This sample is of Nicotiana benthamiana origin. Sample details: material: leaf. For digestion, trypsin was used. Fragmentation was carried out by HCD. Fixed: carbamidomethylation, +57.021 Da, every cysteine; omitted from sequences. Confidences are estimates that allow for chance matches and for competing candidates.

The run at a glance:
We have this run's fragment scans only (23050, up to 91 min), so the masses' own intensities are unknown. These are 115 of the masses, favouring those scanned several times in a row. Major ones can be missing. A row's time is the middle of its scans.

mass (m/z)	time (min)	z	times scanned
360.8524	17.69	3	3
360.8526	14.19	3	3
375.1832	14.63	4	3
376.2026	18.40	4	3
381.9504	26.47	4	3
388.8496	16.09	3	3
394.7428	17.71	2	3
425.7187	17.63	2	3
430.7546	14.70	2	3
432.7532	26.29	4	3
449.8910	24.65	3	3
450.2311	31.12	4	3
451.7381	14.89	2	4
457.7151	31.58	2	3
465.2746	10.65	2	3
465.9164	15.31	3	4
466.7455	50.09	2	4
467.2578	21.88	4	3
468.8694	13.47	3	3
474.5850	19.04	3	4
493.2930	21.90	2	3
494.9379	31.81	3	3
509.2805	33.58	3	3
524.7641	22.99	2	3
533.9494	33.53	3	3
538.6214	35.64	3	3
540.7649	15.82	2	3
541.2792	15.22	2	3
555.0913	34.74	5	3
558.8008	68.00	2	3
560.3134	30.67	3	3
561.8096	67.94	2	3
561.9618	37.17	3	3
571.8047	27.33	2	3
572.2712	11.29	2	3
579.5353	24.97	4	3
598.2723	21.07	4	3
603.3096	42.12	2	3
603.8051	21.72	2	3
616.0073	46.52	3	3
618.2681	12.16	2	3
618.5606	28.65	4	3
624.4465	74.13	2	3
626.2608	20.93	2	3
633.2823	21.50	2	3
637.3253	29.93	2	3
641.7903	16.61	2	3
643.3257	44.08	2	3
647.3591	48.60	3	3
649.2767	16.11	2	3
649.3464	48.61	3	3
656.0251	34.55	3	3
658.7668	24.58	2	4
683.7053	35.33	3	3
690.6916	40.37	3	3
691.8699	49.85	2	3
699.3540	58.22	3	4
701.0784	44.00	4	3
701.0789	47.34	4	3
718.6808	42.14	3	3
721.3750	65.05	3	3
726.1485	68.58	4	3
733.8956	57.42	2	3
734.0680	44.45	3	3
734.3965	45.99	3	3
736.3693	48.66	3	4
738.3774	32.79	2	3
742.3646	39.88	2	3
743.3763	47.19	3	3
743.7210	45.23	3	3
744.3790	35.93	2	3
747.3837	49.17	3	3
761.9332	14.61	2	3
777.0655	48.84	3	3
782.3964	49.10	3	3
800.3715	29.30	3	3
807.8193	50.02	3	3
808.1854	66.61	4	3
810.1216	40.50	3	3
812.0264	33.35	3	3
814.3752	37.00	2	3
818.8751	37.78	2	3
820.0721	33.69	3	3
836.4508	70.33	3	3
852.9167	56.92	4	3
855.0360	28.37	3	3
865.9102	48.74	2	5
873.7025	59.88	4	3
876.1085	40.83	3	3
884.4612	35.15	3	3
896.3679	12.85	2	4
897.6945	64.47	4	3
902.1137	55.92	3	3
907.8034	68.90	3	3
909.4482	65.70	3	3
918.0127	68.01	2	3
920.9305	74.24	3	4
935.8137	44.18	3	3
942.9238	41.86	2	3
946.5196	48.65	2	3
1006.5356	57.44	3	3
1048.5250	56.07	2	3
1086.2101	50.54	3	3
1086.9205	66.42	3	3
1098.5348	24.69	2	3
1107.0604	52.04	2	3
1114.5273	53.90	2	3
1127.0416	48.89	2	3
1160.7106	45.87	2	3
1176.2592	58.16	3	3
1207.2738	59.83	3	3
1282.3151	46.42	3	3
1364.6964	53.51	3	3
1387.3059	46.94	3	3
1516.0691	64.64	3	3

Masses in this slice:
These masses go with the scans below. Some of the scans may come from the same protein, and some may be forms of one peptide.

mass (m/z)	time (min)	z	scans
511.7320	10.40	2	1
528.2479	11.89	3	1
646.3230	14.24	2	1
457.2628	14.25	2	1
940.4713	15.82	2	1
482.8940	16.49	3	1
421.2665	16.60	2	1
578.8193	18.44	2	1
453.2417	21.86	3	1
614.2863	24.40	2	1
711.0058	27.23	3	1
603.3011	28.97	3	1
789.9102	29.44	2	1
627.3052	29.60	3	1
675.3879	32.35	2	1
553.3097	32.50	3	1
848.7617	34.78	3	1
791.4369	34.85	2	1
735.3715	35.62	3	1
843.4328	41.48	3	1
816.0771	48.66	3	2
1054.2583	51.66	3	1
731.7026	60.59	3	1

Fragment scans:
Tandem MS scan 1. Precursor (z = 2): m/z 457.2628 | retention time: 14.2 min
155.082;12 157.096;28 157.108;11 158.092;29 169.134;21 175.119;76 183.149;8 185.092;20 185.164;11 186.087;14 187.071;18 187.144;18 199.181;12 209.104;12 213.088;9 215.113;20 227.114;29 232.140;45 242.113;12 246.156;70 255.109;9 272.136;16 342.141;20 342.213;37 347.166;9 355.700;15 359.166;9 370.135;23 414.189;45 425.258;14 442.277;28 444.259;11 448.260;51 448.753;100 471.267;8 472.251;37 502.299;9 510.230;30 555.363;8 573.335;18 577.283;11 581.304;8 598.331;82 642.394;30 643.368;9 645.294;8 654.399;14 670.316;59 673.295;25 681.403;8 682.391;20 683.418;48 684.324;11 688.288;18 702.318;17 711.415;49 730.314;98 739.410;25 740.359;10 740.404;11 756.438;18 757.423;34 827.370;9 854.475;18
Marked peaks:
m/z 175.119: y(1)
m/z 232.140: y(2)
m/z 442.277: y(4)
m/z 555.363: y(5)
m/z 642.394: y(6)
m/z 757.423: y(7)
m/z 272.136: b(2)
m/z 359.166: b(3)
m/z 472.251: b(4)
m/z 682.391: b(6)
m/z 739.410: b(7)
m/z 157.108: y(1)-H2O
m/z 158.092: y(1)-NH3
m/z 215.113: y(2)-NH3
m/z 255.109: b(2)-NH3
m/z 342.141: b(3)-NH3
m/z 444.259: a(4)
m/z 711.415: a(7)
m/z 448.260: prec-H2O 2+
m/z 448.753: prec-NH3 2+
Best hit: RDSIPLGR
Certainty: 0.99
Probable co-eluting peptide: SPGYYDGR (2+, m/z 457.70): b(2) 185.092, b(3) 242.113, y(3) 347.166, y(4) 510.230, y(5) 673.295, y(6) 730.314, y(7) 827.370

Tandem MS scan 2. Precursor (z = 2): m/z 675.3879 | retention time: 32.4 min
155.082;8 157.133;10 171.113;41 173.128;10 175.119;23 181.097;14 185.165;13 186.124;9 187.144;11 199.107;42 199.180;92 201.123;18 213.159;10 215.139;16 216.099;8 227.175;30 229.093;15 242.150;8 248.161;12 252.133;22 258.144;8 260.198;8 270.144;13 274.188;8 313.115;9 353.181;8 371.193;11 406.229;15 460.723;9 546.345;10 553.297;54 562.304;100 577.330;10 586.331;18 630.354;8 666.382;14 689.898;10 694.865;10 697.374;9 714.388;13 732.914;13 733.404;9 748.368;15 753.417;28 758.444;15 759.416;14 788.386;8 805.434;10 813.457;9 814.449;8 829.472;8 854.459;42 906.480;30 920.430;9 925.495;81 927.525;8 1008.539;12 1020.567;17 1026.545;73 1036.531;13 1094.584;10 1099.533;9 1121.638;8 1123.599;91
Marked peaks:
m/z 248.161: y(2)
m/z 406.229: y(4)
m/z 553.297: y(5)
m/z 666.382: y(6)
m/z 753.417: y(7)
m/z 854.459: y(8)
m/z 925.495: y(9)
m/z 1026.545: y(10)
m/z 1123.599: y(11)
m/z 562.304: y(11) 2+
m/z 227.175: b(2)
m/z 1008.539: y(10)-H2O
m/z 199.180: a(2)
m/z 171.113: internal-PT-CO
m/z 173.128: internal-SL-CO
m/z 181.097: internal-PT-H2O
m/z 199.107: internal-PT
m/z 201.123: internal-SL
m/z 252.133: internal-PTA-H2O
m/z 270.144: internal-PTA
m/z 371.193: internal-PTAT
Best hit: IIPTATSLFSATK
Certainty: 0.99

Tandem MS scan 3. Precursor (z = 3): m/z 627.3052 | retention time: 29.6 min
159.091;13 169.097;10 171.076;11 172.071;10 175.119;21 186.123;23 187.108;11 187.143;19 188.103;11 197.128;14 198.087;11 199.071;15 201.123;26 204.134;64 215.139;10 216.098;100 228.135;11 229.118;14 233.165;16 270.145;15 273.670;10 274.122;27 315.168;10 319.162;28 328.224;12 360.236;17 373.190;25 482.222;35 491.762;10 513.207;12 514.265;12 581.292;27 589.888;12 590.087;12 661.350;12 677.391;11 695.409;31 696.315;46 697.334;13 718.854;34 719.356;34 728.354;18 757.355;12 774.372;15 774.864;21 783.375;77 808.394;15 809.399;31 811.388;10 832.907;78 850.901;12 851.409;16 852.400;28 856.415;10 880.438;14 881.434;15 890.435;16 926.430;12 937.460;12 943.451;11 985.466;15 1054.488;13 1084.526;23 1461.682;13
Marked peaks:
m/z 204.134: y(2)
m/z 319.162: y(3)
m/z 482.222: y(4)
m/z 581.292: y(5)
m/z 696.315: y(6)
m/z 809.399: y(7)
m/z 937.460: y(8)
m/z 661.350: y(11) 2+
m/z 718.854: y(12) 2+
m/z 783.375: y(13) 2+
m/z 832.907: y(14) 2+
m/z 216.098: b(2)
m/z 315.168: b(3)
m/z 943.451: b(8)
m/z 186.123: y(2)-H2O
m/z 187.108: y(2)-NH3
m/z 774.372: y(13)-H2O 2+
m/z 774.864: y(13)-NH3 2+
m/z 198.087: b(2)-H2O
m/z 199.071: b(2)-NH3
m/z 697.334: b(6)-H2O
m/z 811.388: b(7)-NH3
m/z 926.430: b(8)-NH3
m/z 1054.488: b(9)-NH3
m/z 188.103: a(2)
m/z 201.123: internal-VE-CO
m/z 229.118: internal-VE
m/z 514.265: internal-EDRL
m/z 719.356: y(12) 2+ iso1
Best hit: TNVEDRLDQLDVYDGK
Certainty: 0.99

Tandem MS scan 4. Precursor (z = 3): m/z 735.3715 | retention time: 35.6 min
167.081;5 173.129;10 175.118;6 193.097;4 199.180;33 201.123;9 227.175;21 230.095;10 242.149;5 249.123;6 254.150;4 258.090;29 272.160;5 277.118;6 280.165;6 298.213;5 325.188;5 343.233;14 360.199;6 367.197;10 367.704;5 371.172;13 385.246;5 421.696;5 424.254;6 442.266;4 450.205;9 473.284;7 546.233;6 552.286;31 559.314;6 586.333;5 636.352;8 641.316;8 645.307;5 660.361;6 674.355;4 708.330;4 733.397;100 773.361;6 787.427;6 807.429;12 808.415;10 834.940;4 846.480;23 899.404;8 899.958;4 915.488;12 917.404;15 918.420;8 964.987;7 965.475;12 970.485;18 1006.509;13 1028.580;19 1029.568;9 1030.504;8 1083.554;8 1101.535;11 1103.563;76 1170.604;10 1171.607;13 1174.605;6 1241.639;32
Marked peaks:
m/z 175.118: y(1)
m/z 360.199: y(3)
m/z 473.284: y(4)
m/z 636.352: y(5)
m/z 733.397: y(6)
m/z 367.197: y(6) 2+
m/z 846.480: y(7)
m/z 1006.509: y(8)
m/z 1103.563: y(9)
m/z 552.286: y(9) 2+
m/z 1174.605: y(10)
m/z 201.123: b(2)
m/z 546.233: b(5)
m/z 645.307: b(6)
m/z 773.361: b(7)
m/z 917.404: b(9)
m/z 1030.504: b(10)
m/z 1101.535: b(11)
m/z 899.404: b(9)-H2O
m/z 173.129: a(2)
m/z 230.095: internal-PC-CO
m/z 242.149: internal-LQ
m/z 258.090: internal-PC
m/z 371.172: internal-PCL
Best hit: LSCGQVQSGLAPCLPYLQGR
Certainty: 0.99

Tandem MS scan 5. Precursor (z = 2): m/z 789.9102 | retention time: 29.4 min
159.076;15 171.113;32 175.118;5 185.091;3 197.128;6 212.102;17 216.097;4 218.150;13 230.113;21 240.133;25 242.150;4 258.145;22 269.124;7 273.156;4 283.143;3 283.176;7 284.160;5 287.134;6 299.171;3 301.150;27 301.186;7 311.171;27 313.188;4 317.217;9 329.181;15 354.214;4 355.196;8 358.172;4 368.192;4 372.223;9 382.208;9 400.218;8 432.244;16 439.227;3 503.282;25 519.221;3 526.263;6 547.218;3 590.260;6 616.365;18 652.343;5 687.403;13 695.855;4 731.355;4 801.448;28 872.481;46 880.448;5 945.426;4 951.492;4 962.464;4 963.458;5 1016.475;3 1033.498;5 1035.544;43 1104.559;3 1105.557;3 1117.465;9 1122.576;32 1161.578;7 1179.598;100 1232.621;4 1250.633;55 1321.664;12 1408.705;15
Marked peaks:
m/z 218.150: y(2)
m/z 317.217: y(3)
m/z 432.244: y(4)
m/z 503.282: y(5)
m/z 616.365: y(6)
m/z 687.403: y(7)
m/z 801.448: y(8)
m/z 872.481: y(9)
m/z 1035.544: y(10)
m/z 1122.576: y(11)
m/z 1179.598: y(12)
m/z 1250.633: y(13)
m/z 1321.664: y(14)
m/z 1408.705: y(15)
m/z 171.113: b(2)
m/z 258.145: b(3)
m/z 329.181: b(4)
m/z 400.218: b(5)
m/z 963.458: b(11)
m/z 1104.559: y(11)-H2O
m/z 1105.557: y(11)-NH3
m/z 1161.578: y(12)-H2O
m/z 1232.621: y(13)-H2O
m/z 695.855: y(15)-H2O 2+
m/z 240.133: b(3)-H2O
m/z 311.171: b(4)-H2O
m/z 382.208: b(5)-H2O
m/z 439.227: b(6)-H2O
m/z 526.263: b(7)-H2O
m/z 301.186: a(4)
m/z 372.223: a(5)
m/z 159.076: internal-AS
m/z 212.102: internal-ASA-H2O
m/z 216.097: internal-AGS
m/z 230.113: internal-ASA
m/z 287.134: internal-SAAG
m/z 299.171: internal-NAL
m/z 301.150: internal-ASAA
Best hit: VASAAGSYANALADVAK
Certainty: 0.99

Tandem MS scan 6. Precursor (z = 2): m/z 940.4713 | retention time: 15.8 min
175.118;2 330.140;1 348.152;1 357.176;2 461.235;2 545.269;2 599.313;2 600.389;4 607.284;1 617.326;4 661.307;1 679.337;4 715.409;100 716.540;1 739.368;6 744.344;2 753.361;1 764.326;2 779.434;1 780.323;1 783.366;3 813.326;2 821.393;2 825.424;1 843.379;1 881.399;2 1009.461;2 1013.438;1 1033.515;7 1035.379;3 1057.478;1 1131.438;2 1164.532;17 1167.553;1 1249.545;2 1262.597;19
Marked peaks:
m/z 175.118: y(1)
m/z 739.368: y(6)
m/z 1167.553: y(10)
Best hit: WRNAGKAPYPLCGSFR
Certainty: 0.35

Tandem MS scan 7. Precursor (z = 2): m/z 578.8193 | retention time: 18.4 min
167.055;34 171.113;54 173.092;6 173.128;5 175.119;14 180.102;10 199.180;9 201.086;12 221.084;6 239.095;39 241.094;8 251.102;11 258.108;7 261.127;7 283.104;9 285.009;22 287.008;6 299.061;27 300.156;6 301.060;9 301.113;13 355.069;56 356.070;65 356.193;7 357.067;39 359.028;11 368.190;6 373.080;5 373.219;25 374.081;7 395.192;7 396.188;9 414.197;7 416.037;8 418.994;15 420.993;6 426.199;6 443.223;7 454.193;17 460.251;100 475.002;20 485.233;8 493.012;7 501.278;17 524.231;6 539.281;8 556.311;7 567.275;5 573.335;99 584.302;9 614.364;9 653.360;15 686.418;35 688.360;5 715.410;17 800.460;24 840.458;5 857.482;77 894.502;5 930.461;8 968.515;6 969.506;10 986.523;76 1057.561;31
Marked peaks:
m/z 175.119: y(1)
m/z 373.219: y(3)
m/z 460.251: y(4)
m/z 573.335: y(5)
m/z 686.418: y(6)
m/z 800.460: y(7)
m/z 857.482: y(8)
m/z 986.523: y(9)
m/z 1057.561: y(10)
m/z 171.113: b(2)
m/z 300.156: b(3)
m/z 584.302: b(6)
m/z 356.193: y(3)-NH3
m/z 443.223: y(4)-NH3
m/z 556.311: y(5)-NH3
m/z 840.458: y(8)-NH3
m/z 968.515: y(9)-H2O
m/z 969.506: y(9)-NH3
m/z 454.193: b(5)-NH3
m/z 567.275: b(6)-NH3
m/z 173.092: internal-AE-CO
m/z 201.086: internal-AE
m/z 258.108: internal-AEG
m/z 283.104: internal-EGN-H2O
m/z 301.113: internal-EGN
m/z 414.197: internal-EGNL
Best hit: VAEGNLISPTR
Certainty: 0.99

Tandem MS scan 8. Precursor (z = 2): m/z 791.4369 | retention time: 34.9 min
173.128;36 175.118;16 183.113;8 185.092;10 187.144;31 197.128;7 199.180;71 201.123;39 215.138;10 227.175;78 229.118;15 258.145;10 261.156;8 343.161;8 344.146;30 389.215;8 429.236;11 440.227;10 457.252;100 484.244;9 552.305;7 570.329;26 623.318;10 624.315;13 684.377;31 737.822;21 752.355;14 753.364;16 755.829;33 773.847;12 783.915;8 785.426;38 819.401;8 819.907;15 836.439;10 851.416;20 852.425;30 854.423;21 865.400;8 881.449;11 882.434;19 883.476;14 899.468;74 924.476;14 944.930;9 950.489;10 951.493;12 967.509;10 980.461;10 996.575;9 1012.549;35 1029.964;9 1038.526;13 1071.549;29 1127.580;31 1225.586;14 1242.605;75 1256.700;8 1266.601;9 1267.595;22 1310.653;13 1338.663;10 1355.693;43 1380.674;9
Marked peaks:
m/z 175.118: y(1)
m/z 457.252: y(4)
m/z 570.329: y(5)
m/z 684.377: y(6)
m/z 785.426: y(7)
m/z 899.468: y(8)
m/z 1127.580: y(10)
m/z 1242.605: y(11)
m/z 1355.693: y(12)
m/z 227.175: b(2)
m/z 440.227: y(4)-NH3
m/z 882.434: y(8)-NH3
m/z 1225.586: y(11)-NH3
m/z 1338.663: y(12)-NH3
m/z 552.305: b(5)-H2O
m/z 881.449: b(8)-NH3
m/z 199.180: a(2)
m/z 229.118: internal-ID
m/z 343.161: internal-DLN
m/z 344.146: internal-IDD
Best hit: LLIDDLNTNLPNAR
Certainty: 0.99
Probable co-eluting peptide: SLIDNSVVESFGAGGK (2+, m/z 790.40): b(2) 201.123, y(3) 261.156, y(5) 389.215, b(4) 429.236, y(7) 623.318, y(8) 752.355, y(10) 950.489, y(13) 1266.601

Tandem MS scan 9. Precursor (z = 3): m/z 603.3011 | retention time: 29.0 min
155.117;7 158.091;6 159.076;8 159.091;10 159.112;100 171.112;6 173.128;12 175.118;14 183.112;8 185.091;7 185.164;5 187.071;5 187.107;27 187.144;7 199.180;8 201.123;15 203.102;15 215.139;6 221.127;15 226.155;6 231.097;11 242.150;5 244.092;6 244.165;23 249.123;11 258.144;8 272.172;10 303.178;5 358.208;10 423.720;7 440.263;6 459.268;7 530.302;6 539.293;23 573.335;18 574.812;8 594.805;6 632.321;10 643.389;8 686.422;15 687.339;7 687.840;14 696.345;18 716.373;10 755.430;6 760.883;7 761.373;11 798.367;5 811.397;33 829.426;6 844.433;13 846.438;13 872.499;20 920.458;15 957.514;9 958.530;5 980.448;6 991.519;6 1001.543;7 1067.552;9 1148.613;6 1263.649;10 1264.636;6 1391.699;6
Marked peaks:
m/z 244.165: y(2)
m/z 358.208: y(3)
m/z 573.335: y(5)
m/z 686.422: y(6)
m/z 872.499: y(7)
m/z 1001.543: y(8)
m/z 1148.613: y(9)
m/z 574.812: y(9) 2+
m/z 1263.649: y(10)
m/z 632.321: y(10) 2+
m/z 1391.699: y(11)
m/z 696.345: y(11) 2+
m/z 760.883: y(12) 2+
m/z 811.397: y(13) 2+
m/z 187.107: b(2)
m/z 226.155: y(2)-H2O
m/z 687.339: y(11)-H2O 2+
m/z 687.840: y(11)-NH3 2+
m/z 159.112: a(2)
m/z 173.128: internal-VT-CO
m/z 183.112: internal-VT-H2O
m/z 201.123: internal-VT
m/z 203.102: internal-TE-CO
m/z 231.097: internal-TE
m/z 244.092: internal-QD
m/z 159.091: imm W
Best hit: SVTEQDFEWLSKNPK
Certainty: 0.99
Probable co-eluting peptide: TFIQFEPAPR (2+, m/z 603.32): y(1) 175.118, b(2) 249.123, y(2) 272.172, y(4) 440.263, y(6) 716.373, y(7) 844.433, y(8) 957.514

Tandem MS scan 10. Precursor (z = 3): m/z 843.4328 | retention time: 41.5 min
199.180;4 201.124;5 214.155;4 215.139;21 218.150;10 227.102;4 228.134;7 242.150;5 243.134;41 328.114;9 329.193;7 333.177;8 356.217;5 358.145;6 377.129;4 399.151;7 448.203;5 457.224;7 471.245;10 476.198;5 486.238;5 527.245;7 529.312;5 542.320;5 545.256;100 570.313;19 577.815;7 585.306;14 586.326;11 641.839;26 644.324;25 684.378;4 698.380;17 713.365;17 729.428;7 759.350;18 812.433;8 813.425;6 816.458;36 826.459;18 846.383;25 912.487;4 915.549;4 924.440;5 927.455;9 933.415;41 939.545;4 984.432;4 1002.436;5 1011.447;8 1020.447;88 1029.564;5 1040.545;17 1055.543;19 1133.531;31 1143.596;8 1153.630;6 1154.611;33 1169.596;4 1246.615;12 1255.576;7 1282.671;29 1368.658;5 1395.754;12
Marked peaks:
m/z 218.150: y(2)
m/z 333.177: y(3)
m/z 448.203: y(4)
m/z 545.256: y(5)
m/z 644.324: y(6)
m/z 759.350: y(7)
m/z 846.383: y(8)
m/z 933.415: y(9)
m/z 1020.447: y(10)
m/z 1133.531: y(11)
m/z 1246.615: y(12)
m/z 243.134: b(2)
m/z 356.217: b(3)
m/z 471.245: b(4)
m/z 570.313: b(5)
m/z 1055.543: b(9)
m/z 1154.611: b(10)
m/z 577.815: b(10) 2+
m/z 1282.671: b(11)
m/z 641.839: b(11) 2+
m/z 1395.754: b(12)
m/z 698.380: b(12) 2+
m/z 201.124: y(2)-NH3
m/z 527.245: y(5)-H2O
m/z 1002.436: y(10)-H2O
m/z 215.139: a(2)
m/z 542.320: a(5)
m/z 214.155: internal-QL-CO
m/z 227.102: internal-PE
m/z 228.134: internal-VQ
m/z 242.150: internal-QL
m/z 328.114: internal-PDD
m/z 358.145: internal-PEM
m/z 377.129: internal-SSSD
m/z 399.151: internal-PDDA
m/z 486.238: internal-KPEM
Best hit: LELDVKPEMVQLLSSSDVPDDAK
Certainty: 0.99
Probable co-eluting peptide: FRPSSAYDSPFLTTNAGGPVYNNVSSLTVGPR (4+, m/z 843.67): y(3) 329.193, y(5) 529.312, y(7) 729.428, y(8) 816.458, b(9) 1011.447, y(10) 1029.564, b(11) 1255.576, b(12) 1368.658

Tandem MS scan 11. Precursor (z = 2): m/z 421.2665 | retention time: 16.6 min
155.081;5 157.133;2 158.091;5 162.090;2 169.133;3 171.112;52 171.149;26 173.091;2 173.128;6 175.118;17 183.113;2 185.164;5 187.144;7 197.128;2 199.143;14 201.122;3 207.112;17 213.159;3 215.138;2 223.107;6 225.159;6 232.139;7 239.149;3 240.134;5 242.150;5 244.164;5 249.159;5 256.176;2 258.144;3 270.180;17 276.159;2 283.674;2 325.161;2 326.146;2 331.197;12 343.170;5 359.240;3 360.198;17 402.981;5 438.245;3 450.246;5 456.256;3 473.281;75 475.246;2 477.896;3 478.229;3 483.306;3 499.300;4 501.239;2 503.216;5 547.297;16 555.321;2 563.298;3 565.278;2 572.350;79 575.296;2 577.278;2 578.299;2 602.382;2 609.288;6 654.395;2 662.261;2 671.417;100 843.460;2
Marked peaks:
m/z 175.118: y(1)
m/z 232.139: y(2)
m/z 360.198: y(3)
m/z 473.281: y(4)
m/z 572.350: y(5)
m/z 671.417: y(6)
m/z 171.112: b(2)
m/z 270.180: b(3)
m/z 158.091: y(1)-NH3
m/z 343.170: y(3)-NH3
m/z 456.256: y(4)-NH3
m/z 555.321: y(5)-NH3
m/z 654.395: y(6)-NH3
m/z 171.149: internal-VV-CO
m/z 185.164: internal-VL-CO
m/z 199.143: internal-VV
m/z 213.159: internal-VL
m/z 242.150: internal-LQ
Best hit: AVVVLQGR
Certainty: 0.99

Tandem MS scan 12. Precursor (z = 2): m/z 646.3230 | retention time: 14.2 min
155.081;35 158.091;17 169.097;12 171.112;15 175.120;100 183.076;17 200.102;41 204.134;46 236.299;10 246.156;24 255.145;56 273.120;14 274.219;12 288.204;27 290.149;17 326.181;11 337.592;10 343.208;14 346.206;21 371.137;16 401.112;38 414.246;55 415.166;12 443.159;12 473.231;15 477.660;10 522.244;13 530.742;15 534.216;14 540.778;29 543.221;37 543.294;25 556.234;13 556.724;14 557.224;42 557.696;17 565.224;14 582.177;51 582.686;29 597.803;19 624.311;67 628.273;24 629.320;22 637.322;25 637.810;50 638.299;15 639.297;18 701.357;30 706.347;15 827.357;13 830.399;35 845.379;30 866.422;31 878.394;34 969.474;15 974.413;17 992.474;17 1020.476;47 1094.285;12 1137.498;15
Marked peaks:
m/z 175.120: y(1)
m/z 343.208: y(3)
m/z 414.246: y(4)
m/z 543.294: y(5)
m/z 701.357: y(7)
m/z 830.399: y(8)
m/z 878.394: b(8)
m/z 1020.476: b(10)
m/z 158.091: y(1)-NH3
m/z 255.145: y(2)-NH3
m/z 326.181: y(3)-NH3
m/z 969.474: y(9)-NH3
m/z 992.474: a(10)
m/z 637.322: prec-H2O 2+
m/z 637.810: prec-NH3 2+
Best hit: TGFREGTEAAPR
Certainty: 0.99

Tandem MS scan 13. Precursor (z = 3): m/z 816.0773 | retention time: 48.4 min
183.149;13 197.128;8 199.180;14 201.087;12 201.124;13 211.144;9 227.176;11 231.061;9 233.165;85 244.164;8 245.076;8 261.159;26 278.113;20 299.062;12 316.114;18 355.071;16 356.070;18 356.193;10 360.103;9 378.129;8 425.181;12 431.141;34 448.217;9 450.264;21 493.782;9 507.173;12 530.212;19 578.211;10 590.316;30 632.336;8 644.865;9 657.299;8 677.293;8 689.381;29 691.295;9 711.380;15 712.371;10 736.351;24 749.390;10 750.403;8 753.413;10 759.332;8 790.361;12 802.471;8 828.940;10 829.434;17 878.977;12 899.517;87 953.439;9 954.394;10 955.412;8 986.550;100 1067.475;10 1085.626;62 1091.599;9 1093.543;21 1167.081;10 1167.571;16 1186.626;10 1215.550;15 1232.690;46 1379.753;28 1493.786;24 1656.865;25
Marked peaks:
m/z 590.316: y(5)
m/z 689.381: y(6)
m/z 802.471: y(7)
m/z 899.517: y(8)
m/z 450.264: y(8) 2+
m/z 986.550: y(9)
m/z 493.782: y(9) 2+
m/z 1085.626: y(10)
m/z 1232.690: y(11)
m/z 1379.753: y(12)
m/z 1493.786: y(13)
m/z 1656.865: y(14)
m/z 828.940: y(14) 2+
m/z 1093.543: y(19) 2+
m/z 1167.081: y(20) 2+
m/z 261.159: b(2)
m/z 691.295: b(6)
m/z 790.361: b(7)
m/z 953.439: b(8)
m/z 1067.475: b(9)
m/z 233.165: a(2)
m/z 183.149: internal-PI-CO
m/z 201.087: internal-EA
m/z 211.144: internal-PI
m/z 231.061: internal-DD
m/z 245.076: internal-DE
m/z 278.113: internal-YN
m/z 316.114: internal-DEA
m/z 360.103: internal-DDE
m/z 378.129: internal-FDD
m/z 425.181: internal-YNF
m/z 431.141: internal-DDEA
m/z 448.217: internal-AVYN
m/z 507.173: internal-FDDE
Best hit: IFDDEAVYNFFVSPIVGEEKK
Certainty: 0.99

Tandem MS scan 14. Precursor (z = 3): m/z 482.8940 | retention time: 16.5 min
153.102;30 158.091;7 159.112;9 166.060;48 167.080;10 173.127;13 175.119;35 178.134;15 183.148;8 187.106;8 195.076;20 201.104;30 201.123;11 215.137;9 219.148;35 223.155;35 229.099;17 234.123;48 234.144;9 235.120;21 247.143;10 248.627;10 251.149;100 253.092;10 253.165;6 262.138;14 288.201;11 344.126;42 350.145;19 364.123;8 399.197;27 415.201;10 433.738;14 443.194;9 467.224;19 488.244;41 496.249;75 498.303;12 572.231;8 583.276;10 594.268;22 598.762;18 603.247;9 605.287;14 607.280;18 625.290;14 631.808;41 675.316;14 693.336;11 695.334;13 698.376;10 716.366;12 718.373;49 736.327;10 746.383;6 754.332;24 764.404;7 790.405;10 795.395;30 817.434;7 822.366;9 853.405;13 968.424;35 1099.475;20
Marked peaks:
m/z 262.138: y(2)
m/z 399.197: y(3)
m/z 496.249: y(4)
m/z 248.627: y(4) 2+
m/z 625.290: y(5)
m/z 754.332: y(6)
m/z 853.405: y(7)
m/z 968.424: y(8)
m/z 1099.475: y(9)
m/z 598.762: y(10) 2+
m/z 251.149: b(2)
m/z 594.268: b(5)
m/z 693.336: b(6)
m/z 822.366: b(7)
m/z 607.280: y(5)-H2O
m/z 736.327: y(6)-H2O
m/z 675.316: b(6)-H2O
m/z 223.155: a(2)
m/z 344.126: internal-PMD
m/z 350.145: internal-PHD
m/z 443.194: internal-PMDV
Best hit: LHPMDVEEPHDK
Certainty: 0.99

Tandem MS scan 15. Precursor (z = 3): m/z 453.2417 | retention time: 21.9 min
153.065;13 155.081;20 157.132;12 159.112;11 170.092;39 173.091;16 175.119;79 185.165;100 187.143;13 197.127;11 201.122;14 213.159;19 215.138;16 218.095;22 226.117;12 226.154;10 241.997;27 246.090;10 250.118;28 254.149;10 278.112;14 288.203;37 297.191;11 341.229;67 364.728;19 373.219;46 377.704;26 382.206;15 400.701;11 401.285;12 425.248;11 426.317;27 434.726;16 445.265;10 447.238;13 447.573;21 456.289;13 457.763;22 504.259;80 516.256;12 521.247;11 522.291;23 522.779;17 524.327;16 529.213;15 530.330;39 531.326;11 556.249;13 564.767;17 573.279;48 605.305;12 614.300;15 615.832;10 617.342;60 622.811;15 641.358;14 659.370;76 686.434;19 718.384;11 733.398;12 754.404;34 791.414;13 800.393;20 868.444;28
Marked peaks:
m/z 175.119: y(1)
m/z 373.219: y(3)
m/z 504.259: y(4)
m/z 617.342: y(5)
m/z 754.404: y(6)
m/z 377.704: y(6) 2+
m/z 868.444: y(7)
m/z 434.726: y(7) 2+
m/z 516.256: y(8) 2+
m/z 573.279: y(9) 2+
m/z 622.811: y(10) 2+
m/z 213.159: b(2)
m/z 564.767: y(9)-NH3 2+
m/z 614.300: y(10)-NH3 2+
m/z 185.165: a(2)
m/z 447.238: prec-H2O 3+
m/z 250.118: internal-NY-CO
m/z 278.112: internal-NY
m/z 529.213: internal-NYNH
m/z 447.573: prec-H2O 3+ iso1
Best hit: LVNYNHIMPTR
Certainty: 0.99

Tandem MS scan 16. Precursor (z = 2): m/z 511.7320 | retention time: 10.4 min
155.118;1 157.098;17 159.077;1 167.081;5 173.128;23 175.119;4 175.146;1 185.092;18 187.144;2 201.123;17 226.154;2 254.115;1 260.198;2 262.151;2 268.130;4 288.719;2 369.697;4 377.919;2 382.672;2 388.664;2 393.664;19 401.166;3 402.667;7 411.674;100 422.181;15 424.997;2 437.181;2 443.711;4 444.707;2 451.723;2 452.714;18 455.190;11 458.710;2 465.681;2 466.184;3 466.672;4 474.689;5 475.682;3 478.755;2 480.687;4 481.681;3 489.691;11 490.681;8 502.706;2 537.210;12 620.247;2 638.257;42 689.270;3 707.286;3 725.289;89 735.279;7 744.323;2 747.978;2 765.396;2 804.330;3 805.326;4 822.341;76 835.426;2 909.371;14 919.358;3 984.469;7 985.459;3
Marked peaks:
m/z 175.119: y(1)
m/z 262.151: y(2)
m/z 422.181: y(3)
m/z 537.210: y(4)
m/z 638.257: y(5)
m/z 725.289: y(6)
m/z 822.341: y(7)
m/z 411.674: y(7) 2+
m/z 909.371: y(8)
m/z 455.190: y(8) 2+
m/z 201.123: b(2)
m/z 620.247: y(5)-H2O
m/z 804.330: y(7)-H2O
m/z 402.667: y(7)-H2O 2+
m/z 173.128: a(2)
m/z 157.098: internal-SP-CO
m/z 167.081: internal-SP-H2O
m/z 185.092: internal-SP
m/z 401.166: internal-PSTD
Best hit: ISPSTDCSR
Certainty: 0.99

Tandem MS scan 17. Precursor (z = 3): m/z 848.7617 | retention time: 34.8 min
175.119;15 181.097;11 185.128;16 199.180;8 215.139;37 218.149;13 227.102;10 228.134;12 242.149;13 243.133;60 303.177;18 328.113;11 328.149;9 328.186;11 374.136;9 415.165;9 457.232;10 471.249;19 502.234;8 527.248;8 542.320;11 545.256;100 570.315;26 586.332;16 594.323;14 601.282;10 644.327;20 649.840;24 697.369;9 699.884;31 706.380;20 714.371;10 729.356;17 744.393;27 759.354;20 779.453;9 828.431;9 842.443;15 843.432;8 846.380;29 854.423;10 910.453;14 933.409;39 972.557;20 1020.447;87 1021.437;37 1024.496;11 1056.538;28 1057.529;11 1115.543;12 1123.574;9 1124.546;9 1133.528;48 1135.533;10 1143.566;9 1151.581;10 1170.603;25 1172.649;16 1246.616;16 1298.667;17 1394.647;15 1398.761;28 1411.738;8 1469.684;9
Relative to scan 10, this peptide measures about 15.99 Da heavier. Shared peaks include scan 10's y(5), y(6), y(7), y(8), y(9), y(10), y(11) and y(12). Moved by the same mass, divided by the ion's charge: scan 10's b(10) to 1170.603, b(11) to 1298.667, b(11) 2+ to 649.840, b(12) to 1411.738, b(12) 2+ to 706.380.
Marked peaks:
m/z 218.149: y(2)
m/z 545.256: y(5)
m/z 644.327: y(6)
m/z 759.354: y(7)
m/z 846.380: y(8)
m/z 933.409: y(9)
m/z 1020.447: y(10)
m/z 1133.528: y(11)
m/z 1246.616: y(12)
m/z 1151.581: y(21) 2+
m/z 243.133: b(2)
m/z 471.249: b(4)
m/z 570.315: b(5)
m/z 1170.603: b(10)
m/z 1298.667: b(11)
m/z 649.840: b(11) 2+
m/z 1411.738: b(12)
m/z 706.380: b(12) 2+
m/z 527.248: y(5)-H2O
m/z 1115.543: y(11)-H2O
m/z 697.369: b(12)-H2O 2+
m/z 215.139: a(2)
m/z 542.320: a(5)
m/z 227.102: internal-PE
m/z 228.134: internal-VQ
m/z 242.149: internal-QL
m/z 328.113: internal-PDD
m/z 328.186: internal-LDV
m/z 374.136: internal-PEM(ox)
m/z 457.232: internal-ELDV
m/z 502.234: internal-KPEM(ox)
Best hit: LELDVKPEM(ox)VQLLSSSDVPDDAK
Certainty: 0.99

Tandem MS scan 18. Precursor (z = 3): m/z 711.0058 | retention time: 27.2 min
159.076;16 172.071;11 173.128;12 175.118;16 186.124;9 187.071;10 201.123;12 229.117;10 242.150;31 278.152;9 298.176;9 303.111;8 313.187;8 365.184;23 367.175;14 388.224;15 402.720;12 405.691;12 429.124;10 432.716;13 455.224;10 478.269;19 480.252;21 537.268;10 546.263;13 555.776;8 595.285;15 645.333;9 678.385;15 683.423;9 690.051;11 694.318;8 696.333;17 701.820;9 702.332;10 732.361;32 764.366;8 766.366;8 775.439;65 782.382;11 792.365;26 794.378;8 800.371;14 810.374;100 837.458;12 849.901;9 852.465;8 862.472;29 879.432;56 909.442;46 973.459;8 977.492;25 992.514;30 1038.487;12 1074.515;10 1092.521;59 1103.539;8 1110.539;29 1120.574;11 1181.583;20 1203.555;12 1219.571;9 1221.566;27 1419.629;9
Marked peaks:
m/z 278.152: y(2)
m/z 365.184: y(3)
m/z 478.269: y(4)
m/z 678.385: y(6)
m/z 775.439: y(7)
m/z 388.224: y(7) 2+
m/z 862.472: y(8)
m/z 977.492: y(9)
m/z 1092.521: y(10)
m/z 1221.566: y(11)
m/z 159.076: b(2)
m/z 367.175: b(4)
m/z 480.252: b(5)
m/z 595.285: b(6)
m/z 696.333: b(7)
m/z 810.374: b(8)
m/z 405.691: b(8) 2+
m/z 909.442: b(9)
m/z 455.224: b(9) 2+
m/z 1038.487: b(10)
m/z 1074.515: y(10)-H2O
m/z 1203.555: y(11)-H2O
m/z 792.365: b(8)-H2O
m/z 782.382: a(8)
m/z 173.128: internal-TV-CO
m/z 201.123: internal-TV
m/z 229.117: internal-ID
m/z 298.176: internal-PTV
Best hit: SAAHIDTNVEDDSPTVLSMK via the M+1 peak
Certainty: 0.99

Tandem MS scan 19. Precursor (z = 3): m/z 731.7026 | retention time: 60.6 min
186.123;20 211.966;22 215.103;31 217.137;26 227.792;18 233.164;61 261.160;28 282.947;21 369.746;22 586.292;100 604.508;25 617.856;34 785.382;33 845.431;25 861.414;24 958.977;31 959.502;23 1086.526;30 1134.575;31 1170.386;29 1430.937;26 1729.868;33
Marked peaks: nothing assigned
Best hit: none found

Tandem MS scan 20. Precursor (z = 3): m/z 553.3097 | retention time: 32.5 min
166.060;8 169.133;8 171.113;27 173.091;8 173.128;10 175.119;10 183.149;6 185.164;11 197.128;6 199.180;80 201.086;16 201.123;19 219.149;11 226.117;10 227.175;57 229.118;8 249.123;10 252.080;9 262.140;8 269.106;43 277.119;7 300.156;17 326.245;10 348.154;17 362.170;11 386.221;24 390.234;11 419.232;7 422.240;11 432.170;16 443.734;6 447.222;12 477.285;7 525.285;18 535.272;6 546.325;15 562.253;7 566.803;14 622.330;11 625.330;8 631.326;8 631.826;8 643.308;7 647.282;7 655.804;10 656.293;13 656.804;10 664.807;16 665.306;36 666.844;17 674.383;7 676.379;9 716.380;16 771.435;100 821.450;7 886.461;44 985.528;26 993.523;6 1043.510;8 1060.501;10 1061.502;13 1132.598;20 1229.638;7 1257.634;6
Marked peaks:
m/z 262.140: y(2)
m/z 390.234: y(3)
m/z 546.325: y(5)
m/z 674.383: y(6)
m/z 771.435: y(7)
m/z 386.221: y(7) 2+
m/z 886.461: y(8)
m/z 443.734: y(8) 2+
m/z 985.528: y(9)
m/z 1132.598: y(10)
m/z 566.803: y(10) 2+
m/z 631.326: y(11) 2+
m/z 666.844: y(12) 2+
m/z 716.380: y(13) 2+
m/z 227.175: b(2)
m/z 326.245: b(3)
m/z 199.180: a(2)
m/z 171.113: internal-VA
m/z 173.091: internal-AE-CO
m/z 201.086: internal-AE
m/z 226.117: internal-PQ
m/z 249.123: internal-EF-CO
m/z 277.119: internal-EF
m/z 300.156: internal-VAE
m/z 348.154: internal-AEF
m/z 362.170: internal-FVD
m/z 447.222: internal-VAEF
m/z 625.330: internal-PQGVKD
m/z 631.826: y(11) 2+ iso1
Best hit: LLVAEFVDPQGVKDK
Certainty: 0.99

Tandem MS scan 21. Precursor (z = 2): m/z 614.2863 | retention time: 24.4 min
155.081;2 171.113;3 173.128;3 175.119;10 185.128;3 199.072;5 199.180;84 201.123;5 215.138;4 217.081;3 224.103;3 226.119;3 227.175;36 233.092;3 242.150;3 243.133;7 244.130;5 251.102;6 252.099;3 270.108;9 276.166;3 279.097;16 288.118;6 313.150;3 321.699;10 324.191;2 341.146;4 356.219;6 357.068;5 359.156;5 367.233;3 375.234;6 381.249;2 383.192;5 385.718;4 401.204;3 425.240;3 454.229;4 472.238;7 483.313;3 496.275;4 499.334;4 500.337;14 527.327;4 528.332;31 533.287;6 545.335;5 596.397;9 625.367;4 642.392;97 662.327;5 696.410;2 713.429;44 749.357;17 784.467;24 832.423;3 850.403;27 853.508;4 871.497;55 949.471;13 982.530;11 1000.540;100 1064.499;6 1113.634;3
Marked peaks:
m/z 175.119: y(1)
m/z 276.166: y(2)
m/z 533.287: y(4)
m/z 662.327: y(5)
m/z 749.357: y(6)
m/z 850.403: y(7)
m/z 949.471: y(8)
m/z 1064.499: y(9)
m/z 279.097: b(2)
m/z 251.102: a(2)
Best hit: YDVTSEAWTR
Certainty: 0.90
Probable co-eluting peptide: LIESAAPGIISR (2+, m/z 613.86): b(2) 227.175, b(3) 356.219, y(3) 375.234, y(6) 642.392, y(7) 713.429, y(8) 784.467, y(9) 871.497, y(10) 1000.540

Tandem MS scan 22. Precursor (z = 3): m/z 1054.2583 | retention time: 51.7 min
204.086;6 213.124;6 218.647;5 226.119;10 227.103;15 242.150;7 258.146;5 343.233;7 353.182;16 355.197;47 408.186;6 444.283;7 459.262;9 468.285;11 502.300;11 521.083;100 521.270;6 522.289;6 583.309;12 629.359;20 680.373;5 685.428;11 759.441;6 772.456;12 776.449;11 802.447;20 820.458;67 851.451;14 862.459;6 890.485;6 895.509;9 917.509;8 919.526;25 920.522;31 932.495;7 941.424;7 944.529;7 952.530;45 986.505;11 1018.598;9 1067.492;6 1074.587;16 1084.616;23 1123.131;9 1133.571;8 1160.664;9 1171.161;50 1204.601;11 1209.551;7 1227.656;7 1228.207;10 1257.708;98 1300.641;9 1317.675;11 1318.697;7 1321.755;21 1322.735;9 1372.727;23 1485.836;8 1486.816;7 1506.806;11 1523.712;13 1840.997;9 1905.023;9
Marked peaks:
m/z 522.289: y(4)
m/z 851.451: y(7)
m/z 1160.664: y(10)
m/z 1257.708: y(11)
m/z 629.359: y(11) 2+
m/z 1372.727: y(12)
m/z 1485.836: y(13)
m/z 920.522: y(16) 2+
m/z 1171.161: y(21) 2+
m/z 353.182: b(3)
m/z 820.458: b(7)
m/z 917.509: b(8)
m/z 459.262: b(8) 2+
m/z 1321.755: b(12)
m/z 952.530: b(17) 2+
m/z 802.447: b(7)-H2O
m/z 226.119: internal-QP
m/z 227.103: internal-PE
m/z 242.150: internal-LQ
m/z 258.146: internal-EK
m/z 355.197: internal-PEK
m/z 468.285: internal-PEKL
m/z 502.300: internal-PPPPL
m/z 583.309: internal-PEKLD
Best hit: (pyro)-QLQPEKLPPPPLPEKLDPPIVTLDDLFK
Certainty: 0.90

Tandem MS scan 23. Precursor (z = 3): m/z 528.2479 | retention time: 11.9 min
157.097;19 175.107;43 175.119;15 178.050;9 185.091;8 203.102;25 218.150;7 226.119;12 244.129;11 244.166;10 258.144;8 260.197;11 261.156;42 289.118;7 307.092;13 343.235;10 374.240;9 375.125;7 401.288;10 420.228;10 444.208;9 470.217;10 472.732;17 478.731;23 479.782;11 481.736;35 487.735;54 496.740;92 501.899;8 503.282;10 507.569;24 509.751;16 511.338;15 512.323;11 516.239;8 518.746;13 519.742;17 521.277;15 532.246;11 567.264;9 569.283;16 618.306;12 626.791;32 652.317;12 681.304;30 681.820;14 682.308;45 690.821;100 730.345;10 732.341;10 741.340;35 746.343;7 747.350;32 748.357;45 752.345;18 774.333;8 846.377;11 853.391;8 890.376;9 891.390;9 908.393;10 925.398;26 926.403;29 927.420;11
Marked peaks:
m/z 260.197: y(2)
m/z 420.228: y(3)
m/z 521.277: y(4)
m/z 681.304: y(5)
m/z 752.345: y(6)
m/z 853.391: y(7)
m/z 569.283: y(9) 2+
m/z 626.791: y(10) 2+
m/z 690.821: y(11) 2+
m/z 741.340: y(12) 2+
m/z 203.102: b(2)
m/z 730.345: b(6)
m/z 681.820: y(11)-H2O 2+
m/z 682.308: y(11)-NH3 2+
m/z 732.341: y(12)-H2O 2+
m/z 185.091: b(2)-H2O
m/z 175.107: a(2)
Best hit: TTQDRQTACTCLK
Certainty: 0.99

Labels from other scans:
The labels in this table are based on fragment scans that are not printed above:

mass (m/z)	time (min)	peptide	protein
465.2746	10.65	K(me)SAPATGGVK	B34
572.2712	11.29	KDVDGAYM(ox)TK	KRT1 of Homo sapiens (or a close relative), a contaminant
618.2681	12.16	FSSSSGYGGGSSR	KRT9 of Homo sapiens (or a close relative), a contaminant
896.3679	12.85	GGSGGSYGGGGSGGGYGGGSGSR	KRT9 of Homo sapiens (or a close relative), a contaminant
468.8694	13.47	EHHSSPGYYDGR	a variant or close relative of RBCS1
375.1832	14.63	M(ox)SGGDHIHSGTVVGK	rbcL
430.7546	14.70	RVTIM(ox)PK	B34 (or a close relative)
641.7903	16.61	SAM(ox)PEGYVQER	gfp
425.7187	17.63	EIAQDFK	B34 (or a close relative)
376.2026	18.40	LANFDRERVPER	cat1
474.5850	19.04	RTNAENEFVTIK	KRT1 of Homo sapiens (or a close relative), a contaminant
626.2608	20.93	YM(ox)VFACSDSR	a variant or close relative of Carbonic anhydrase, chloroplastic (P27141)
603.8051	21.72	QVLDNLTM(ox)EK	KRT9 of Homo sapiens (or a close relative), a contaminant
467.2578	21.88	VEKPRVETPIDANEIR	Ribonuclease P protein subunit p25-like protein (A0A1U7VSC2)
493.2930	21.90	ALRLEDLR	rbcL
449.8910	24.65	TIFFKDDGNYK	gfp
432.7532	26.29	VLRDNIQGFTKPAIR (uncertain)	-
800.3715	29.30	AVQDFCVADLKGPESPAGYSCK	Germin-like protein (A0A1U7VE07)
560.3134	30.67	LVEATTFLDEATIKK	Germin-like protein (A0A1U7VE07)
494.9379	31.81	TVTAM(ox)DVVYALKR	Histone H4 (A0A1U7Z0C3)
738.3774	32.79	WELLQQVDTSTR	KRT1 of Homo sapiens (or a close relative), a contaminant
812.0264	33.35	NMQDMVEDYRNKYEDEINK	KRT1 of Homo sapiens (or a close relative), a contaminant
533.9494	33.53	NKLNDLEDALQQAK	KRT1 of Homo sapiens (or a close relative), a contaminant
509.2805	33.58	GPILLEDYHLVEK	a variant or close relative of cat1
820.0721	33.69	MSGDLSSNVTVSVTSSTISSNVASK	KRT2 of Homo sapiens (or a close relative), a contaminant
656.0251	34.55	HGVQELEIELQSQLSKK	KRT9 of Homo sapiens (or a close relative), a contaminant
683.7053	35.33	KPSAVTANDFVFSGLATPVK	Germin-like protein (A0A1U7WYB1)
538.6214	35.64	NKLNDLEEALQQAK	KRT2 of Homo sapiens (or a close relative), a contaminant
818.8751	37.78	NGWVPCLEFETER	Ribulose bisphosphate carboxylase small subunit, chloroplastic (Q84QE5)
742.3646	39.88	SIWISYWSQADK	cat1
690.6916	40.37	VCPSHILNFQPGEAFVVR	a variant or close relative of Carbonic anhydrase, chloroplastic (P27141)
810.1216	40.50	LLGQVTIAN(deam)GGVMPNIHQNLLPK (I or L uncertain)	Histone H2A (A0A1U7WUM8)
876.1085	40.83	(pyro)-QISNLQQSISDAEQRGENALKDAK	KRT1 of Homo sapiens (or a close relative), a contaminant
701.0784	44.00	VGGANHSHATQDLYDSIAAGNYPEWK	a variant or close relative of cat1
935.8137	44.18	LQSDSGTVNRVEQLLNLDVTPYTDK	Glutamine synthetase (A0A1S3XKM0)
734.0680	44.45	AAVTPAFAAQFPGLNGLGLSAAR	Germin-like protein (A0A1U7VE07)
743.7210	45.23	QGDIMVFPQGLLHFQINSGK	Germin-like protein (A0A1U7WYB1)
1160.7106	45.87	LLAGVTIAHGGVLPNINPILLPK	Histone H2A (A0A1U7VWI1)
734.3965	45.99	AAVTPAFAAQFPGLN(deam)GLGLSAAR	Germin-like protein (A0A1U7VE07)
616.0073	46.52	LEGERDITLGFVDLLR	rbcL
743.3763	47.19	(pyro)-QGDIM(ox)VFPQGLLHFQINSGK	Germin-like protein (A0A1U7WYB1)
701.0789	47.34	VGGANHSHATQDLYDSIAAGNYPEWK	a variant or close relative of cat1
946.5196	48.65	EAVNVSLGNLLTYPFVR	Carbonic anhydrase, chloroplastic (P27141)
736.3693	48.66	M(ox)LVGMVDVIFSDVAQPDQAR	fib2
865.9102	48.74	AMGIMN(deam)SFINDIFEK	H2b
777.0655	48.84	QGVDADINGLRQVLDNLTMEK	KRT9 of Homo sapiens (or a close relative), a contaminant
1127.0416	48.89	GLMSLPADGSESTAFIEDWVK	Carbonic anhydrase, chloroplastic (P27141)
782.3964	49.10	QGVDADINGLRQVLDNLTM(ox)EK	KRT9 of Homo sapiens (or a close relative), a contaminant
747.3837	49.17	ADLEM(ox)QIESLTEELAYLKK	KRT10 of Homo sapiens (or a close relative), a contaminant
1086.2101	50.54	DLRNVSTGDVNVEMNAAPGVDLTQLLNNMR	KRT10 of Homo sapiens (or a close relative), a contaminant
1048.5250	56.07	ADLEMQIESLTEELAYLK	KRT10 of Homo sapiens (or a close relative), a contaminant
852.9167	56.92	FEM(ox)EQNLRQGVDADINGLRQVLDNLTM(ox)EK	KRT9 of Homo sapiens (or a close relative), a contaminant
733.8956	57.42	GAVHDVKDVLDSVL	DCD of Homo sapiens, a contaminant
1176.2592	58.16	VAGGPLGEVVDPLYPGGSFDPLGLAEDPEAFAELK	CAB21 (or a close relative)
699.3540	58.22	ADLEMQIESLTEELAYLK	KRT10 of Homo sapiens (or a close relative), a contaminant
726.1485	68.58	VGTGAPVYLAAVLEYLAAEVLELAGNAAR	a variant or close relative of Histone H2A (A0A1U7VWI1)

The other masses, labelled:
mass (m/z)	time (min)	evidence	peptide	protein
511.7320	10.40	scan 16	ISPSTDCSR	a variant or close relative of Non-specific lipid-transfer protein (A0A1U7VQZ7)
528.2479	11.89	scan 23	TTQDRQTACTCLK	a variant or close relative of Non-specific lipid-transfer protein (A0A1U7VQZ7)
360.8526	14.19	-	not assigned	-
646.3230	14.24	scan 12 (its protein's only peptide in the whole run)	TGFREGTEAAPR	Ribosomal protein L37 (A0A1U7X657) (rests on one peptide)
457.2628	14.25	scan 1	RDSIPLGR	a variant or close relative of Annexin (A0A1U7XCG9)
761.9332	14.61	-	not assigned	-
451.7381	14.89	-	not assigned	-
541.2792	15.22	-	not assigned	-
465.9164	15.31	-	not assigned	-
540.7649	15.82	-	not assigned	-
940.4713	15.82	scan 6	WRNAGKAPYPLCGSFR (only a guess)	-
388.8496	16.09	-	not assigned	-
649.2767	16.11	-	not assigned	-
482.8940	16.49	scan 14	LHPMDVEEPHDK	Uncharacterized protein LOC104239460 isoform X1 (A0A1U7XZI6)
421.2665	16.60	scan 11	AVVVLQGR	a variant or close relative of 60S ribosomal protein L27 (A0A1U7WW62)
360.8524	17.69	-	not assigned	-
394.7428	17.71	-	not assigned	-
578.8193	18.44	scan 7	VAEGNLISPTR	Protein RCC2 homolog (A0A1U7YIU9)
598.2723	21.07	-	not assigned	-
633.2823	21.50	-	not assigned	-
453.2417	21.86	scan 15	LVNYNHIMPTR	60S ribosomal protein L27 (A0A1U7WW62)
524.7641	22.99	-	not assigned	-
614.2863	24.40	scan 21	YDVTSEAWTR	Nucleolar protein 6 isoform X1 (A0A1U7WR34)
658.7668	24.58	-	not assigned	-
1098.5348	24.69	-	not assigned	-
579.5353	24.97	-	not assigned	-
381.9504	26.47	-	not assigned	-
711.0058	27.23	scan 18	SAAHIDTNVEDDSPTVLSMK via the M+1 peak	Uncharacterized protein LOC104239460 isoform X1 (A0A1U7XZI6)
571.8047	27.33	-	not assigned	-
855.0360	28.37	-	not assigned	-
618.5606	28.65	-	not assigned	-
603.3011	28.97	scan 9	SVTEQDFEWLSKNPK	5-epiaristolochene synthase (A0A1U7WBF8)
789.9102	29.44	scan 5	VASAAGSYANALADVAK	ATP synthase delta chain, chloroplastic (A0A1U7X2J7)
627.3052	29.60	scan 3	TNVEDRLDQLDVYDGK	Protein RCC2 homolog (A0A1U7YIU9)
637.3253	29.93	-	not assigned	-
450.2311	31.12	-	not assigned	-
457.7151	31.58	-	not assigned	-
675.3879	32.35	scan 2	IIPTATSLFSATK	Nucleolar protein 6 isoform X1 (A0A1U7WR34)
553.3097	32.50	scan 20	LLVAEFVDPQGVKDK	Uncharacterized protein LOC104239460 isoform X1 (A0A1U7XZI6)
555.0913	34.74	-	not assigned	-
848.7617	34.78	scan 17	LELDVKPEM(ox)VQLLSSSDVPDDAK	Uncharacterized protein LOC104239460 isoform X1 (A0A1U7XZI6)
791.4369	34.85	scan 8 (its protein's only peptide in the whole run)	LLIDDLNTNLPNAR	GDSL esterase/lipase At1g29670-like isoform X1 (A0A1U7Y7S7) (rests on one peptide)
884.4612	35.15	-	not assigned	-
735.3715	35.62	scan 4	LSCGQVQSGLAPCLPYLQGR	Non-specific lipid-transfer protein (A0A1U7VQZ7)
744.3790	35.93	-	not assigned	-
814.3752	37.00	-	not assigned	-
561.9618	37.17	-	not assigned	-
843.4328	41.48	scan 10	LELDVKPEMVQLLSSSDVPDDAK	Uncharacterized protein LOC104239460 isoform X1 (A0A1U7XZI6)
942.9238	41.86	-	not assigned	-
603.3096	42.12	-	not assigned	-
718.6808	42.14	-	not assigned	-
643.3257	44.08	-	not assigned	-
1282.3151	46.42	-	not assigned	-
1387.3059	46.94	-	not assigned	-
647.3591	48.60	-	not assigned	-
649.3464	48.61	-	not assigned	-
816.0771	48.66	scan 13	IFDDEAVYNFFVSPIVGEEKK	ATP synthase delta chain, chloroplastic (A0A1U7X2J7)
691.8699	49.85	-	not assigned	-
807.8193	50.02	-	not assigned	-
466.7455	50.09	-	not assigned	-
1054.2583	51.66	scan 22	(pyro)-QLQPEKLPPPPLPEKLDPPIVTLDDLFK	Uncharacterized protein LOC104239460 isoform X1 (A0A1U7XZI6)
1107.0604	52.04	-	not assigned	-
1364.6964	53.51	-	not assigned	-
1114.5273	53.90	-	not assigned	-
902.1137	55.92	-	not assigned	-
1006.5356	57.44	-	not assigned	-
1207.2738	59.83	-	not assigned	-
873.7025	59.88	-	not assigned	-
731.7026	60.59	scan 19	not assigned	-
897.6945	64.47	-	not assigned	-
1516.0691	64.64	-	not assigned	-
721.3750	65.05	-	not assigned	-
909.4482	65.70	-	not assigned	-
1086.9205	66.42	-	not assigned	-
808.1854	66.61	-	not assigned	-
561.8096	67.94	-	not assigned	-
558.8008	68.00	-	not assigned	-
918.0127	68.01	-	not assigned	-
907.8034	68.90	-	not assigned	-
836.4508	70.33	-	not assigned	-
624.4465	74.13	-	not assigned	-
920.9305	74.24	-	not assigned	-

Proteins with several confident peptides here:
- Scans 2 and 21: 2 peptides of Nucleolar protein 6 isoform X1 (LOC104226778, A0A1U7WR34, Nicotiana sylvestris). These scans cover residues 176-188 and 852-861 of its 1052 residues.
- Scans 3 and 7: 2 peptides of Protein RCC2 homolog (LOC104244930, A0A1U7YIU9, Nicotiana sylvestris). These scans cover residues 36-46 and 400-415 of its 532 residues.
- Scans 4, 16 and 23: 3 peptides of Non-specific lipid-transfer protein (LOC104216445, A0A1U7VQZ7, Nicotiana sylvestris) or of its close relatives.
- Scans 5 and 13: 2 peptides of ATP synthase delta chain, chloroplastic (LOC104229705, A0A1U7X2J7, Nicotiana sylvestris). These scans cover residues 62-78 and 96-116 of its 248 residues.
- Scans 10, 14, 17, 18, 20 and 22: 5 peptides of Uncharacterized protein LOC104239460 isoform X1 (LOC104239460, A0A1U7XZI6, Nicotiana sylvestris). These scans cover residues 280-291, 410-432, 530-549, 697-711 and 751-778 of its 809 residues.
- Scans 11 and 15: 2 peptides of 60S ribosomal protein L27 (LOC104230430, A0A1U7WW62, Nicotiana sylvestris) or of its close relatives.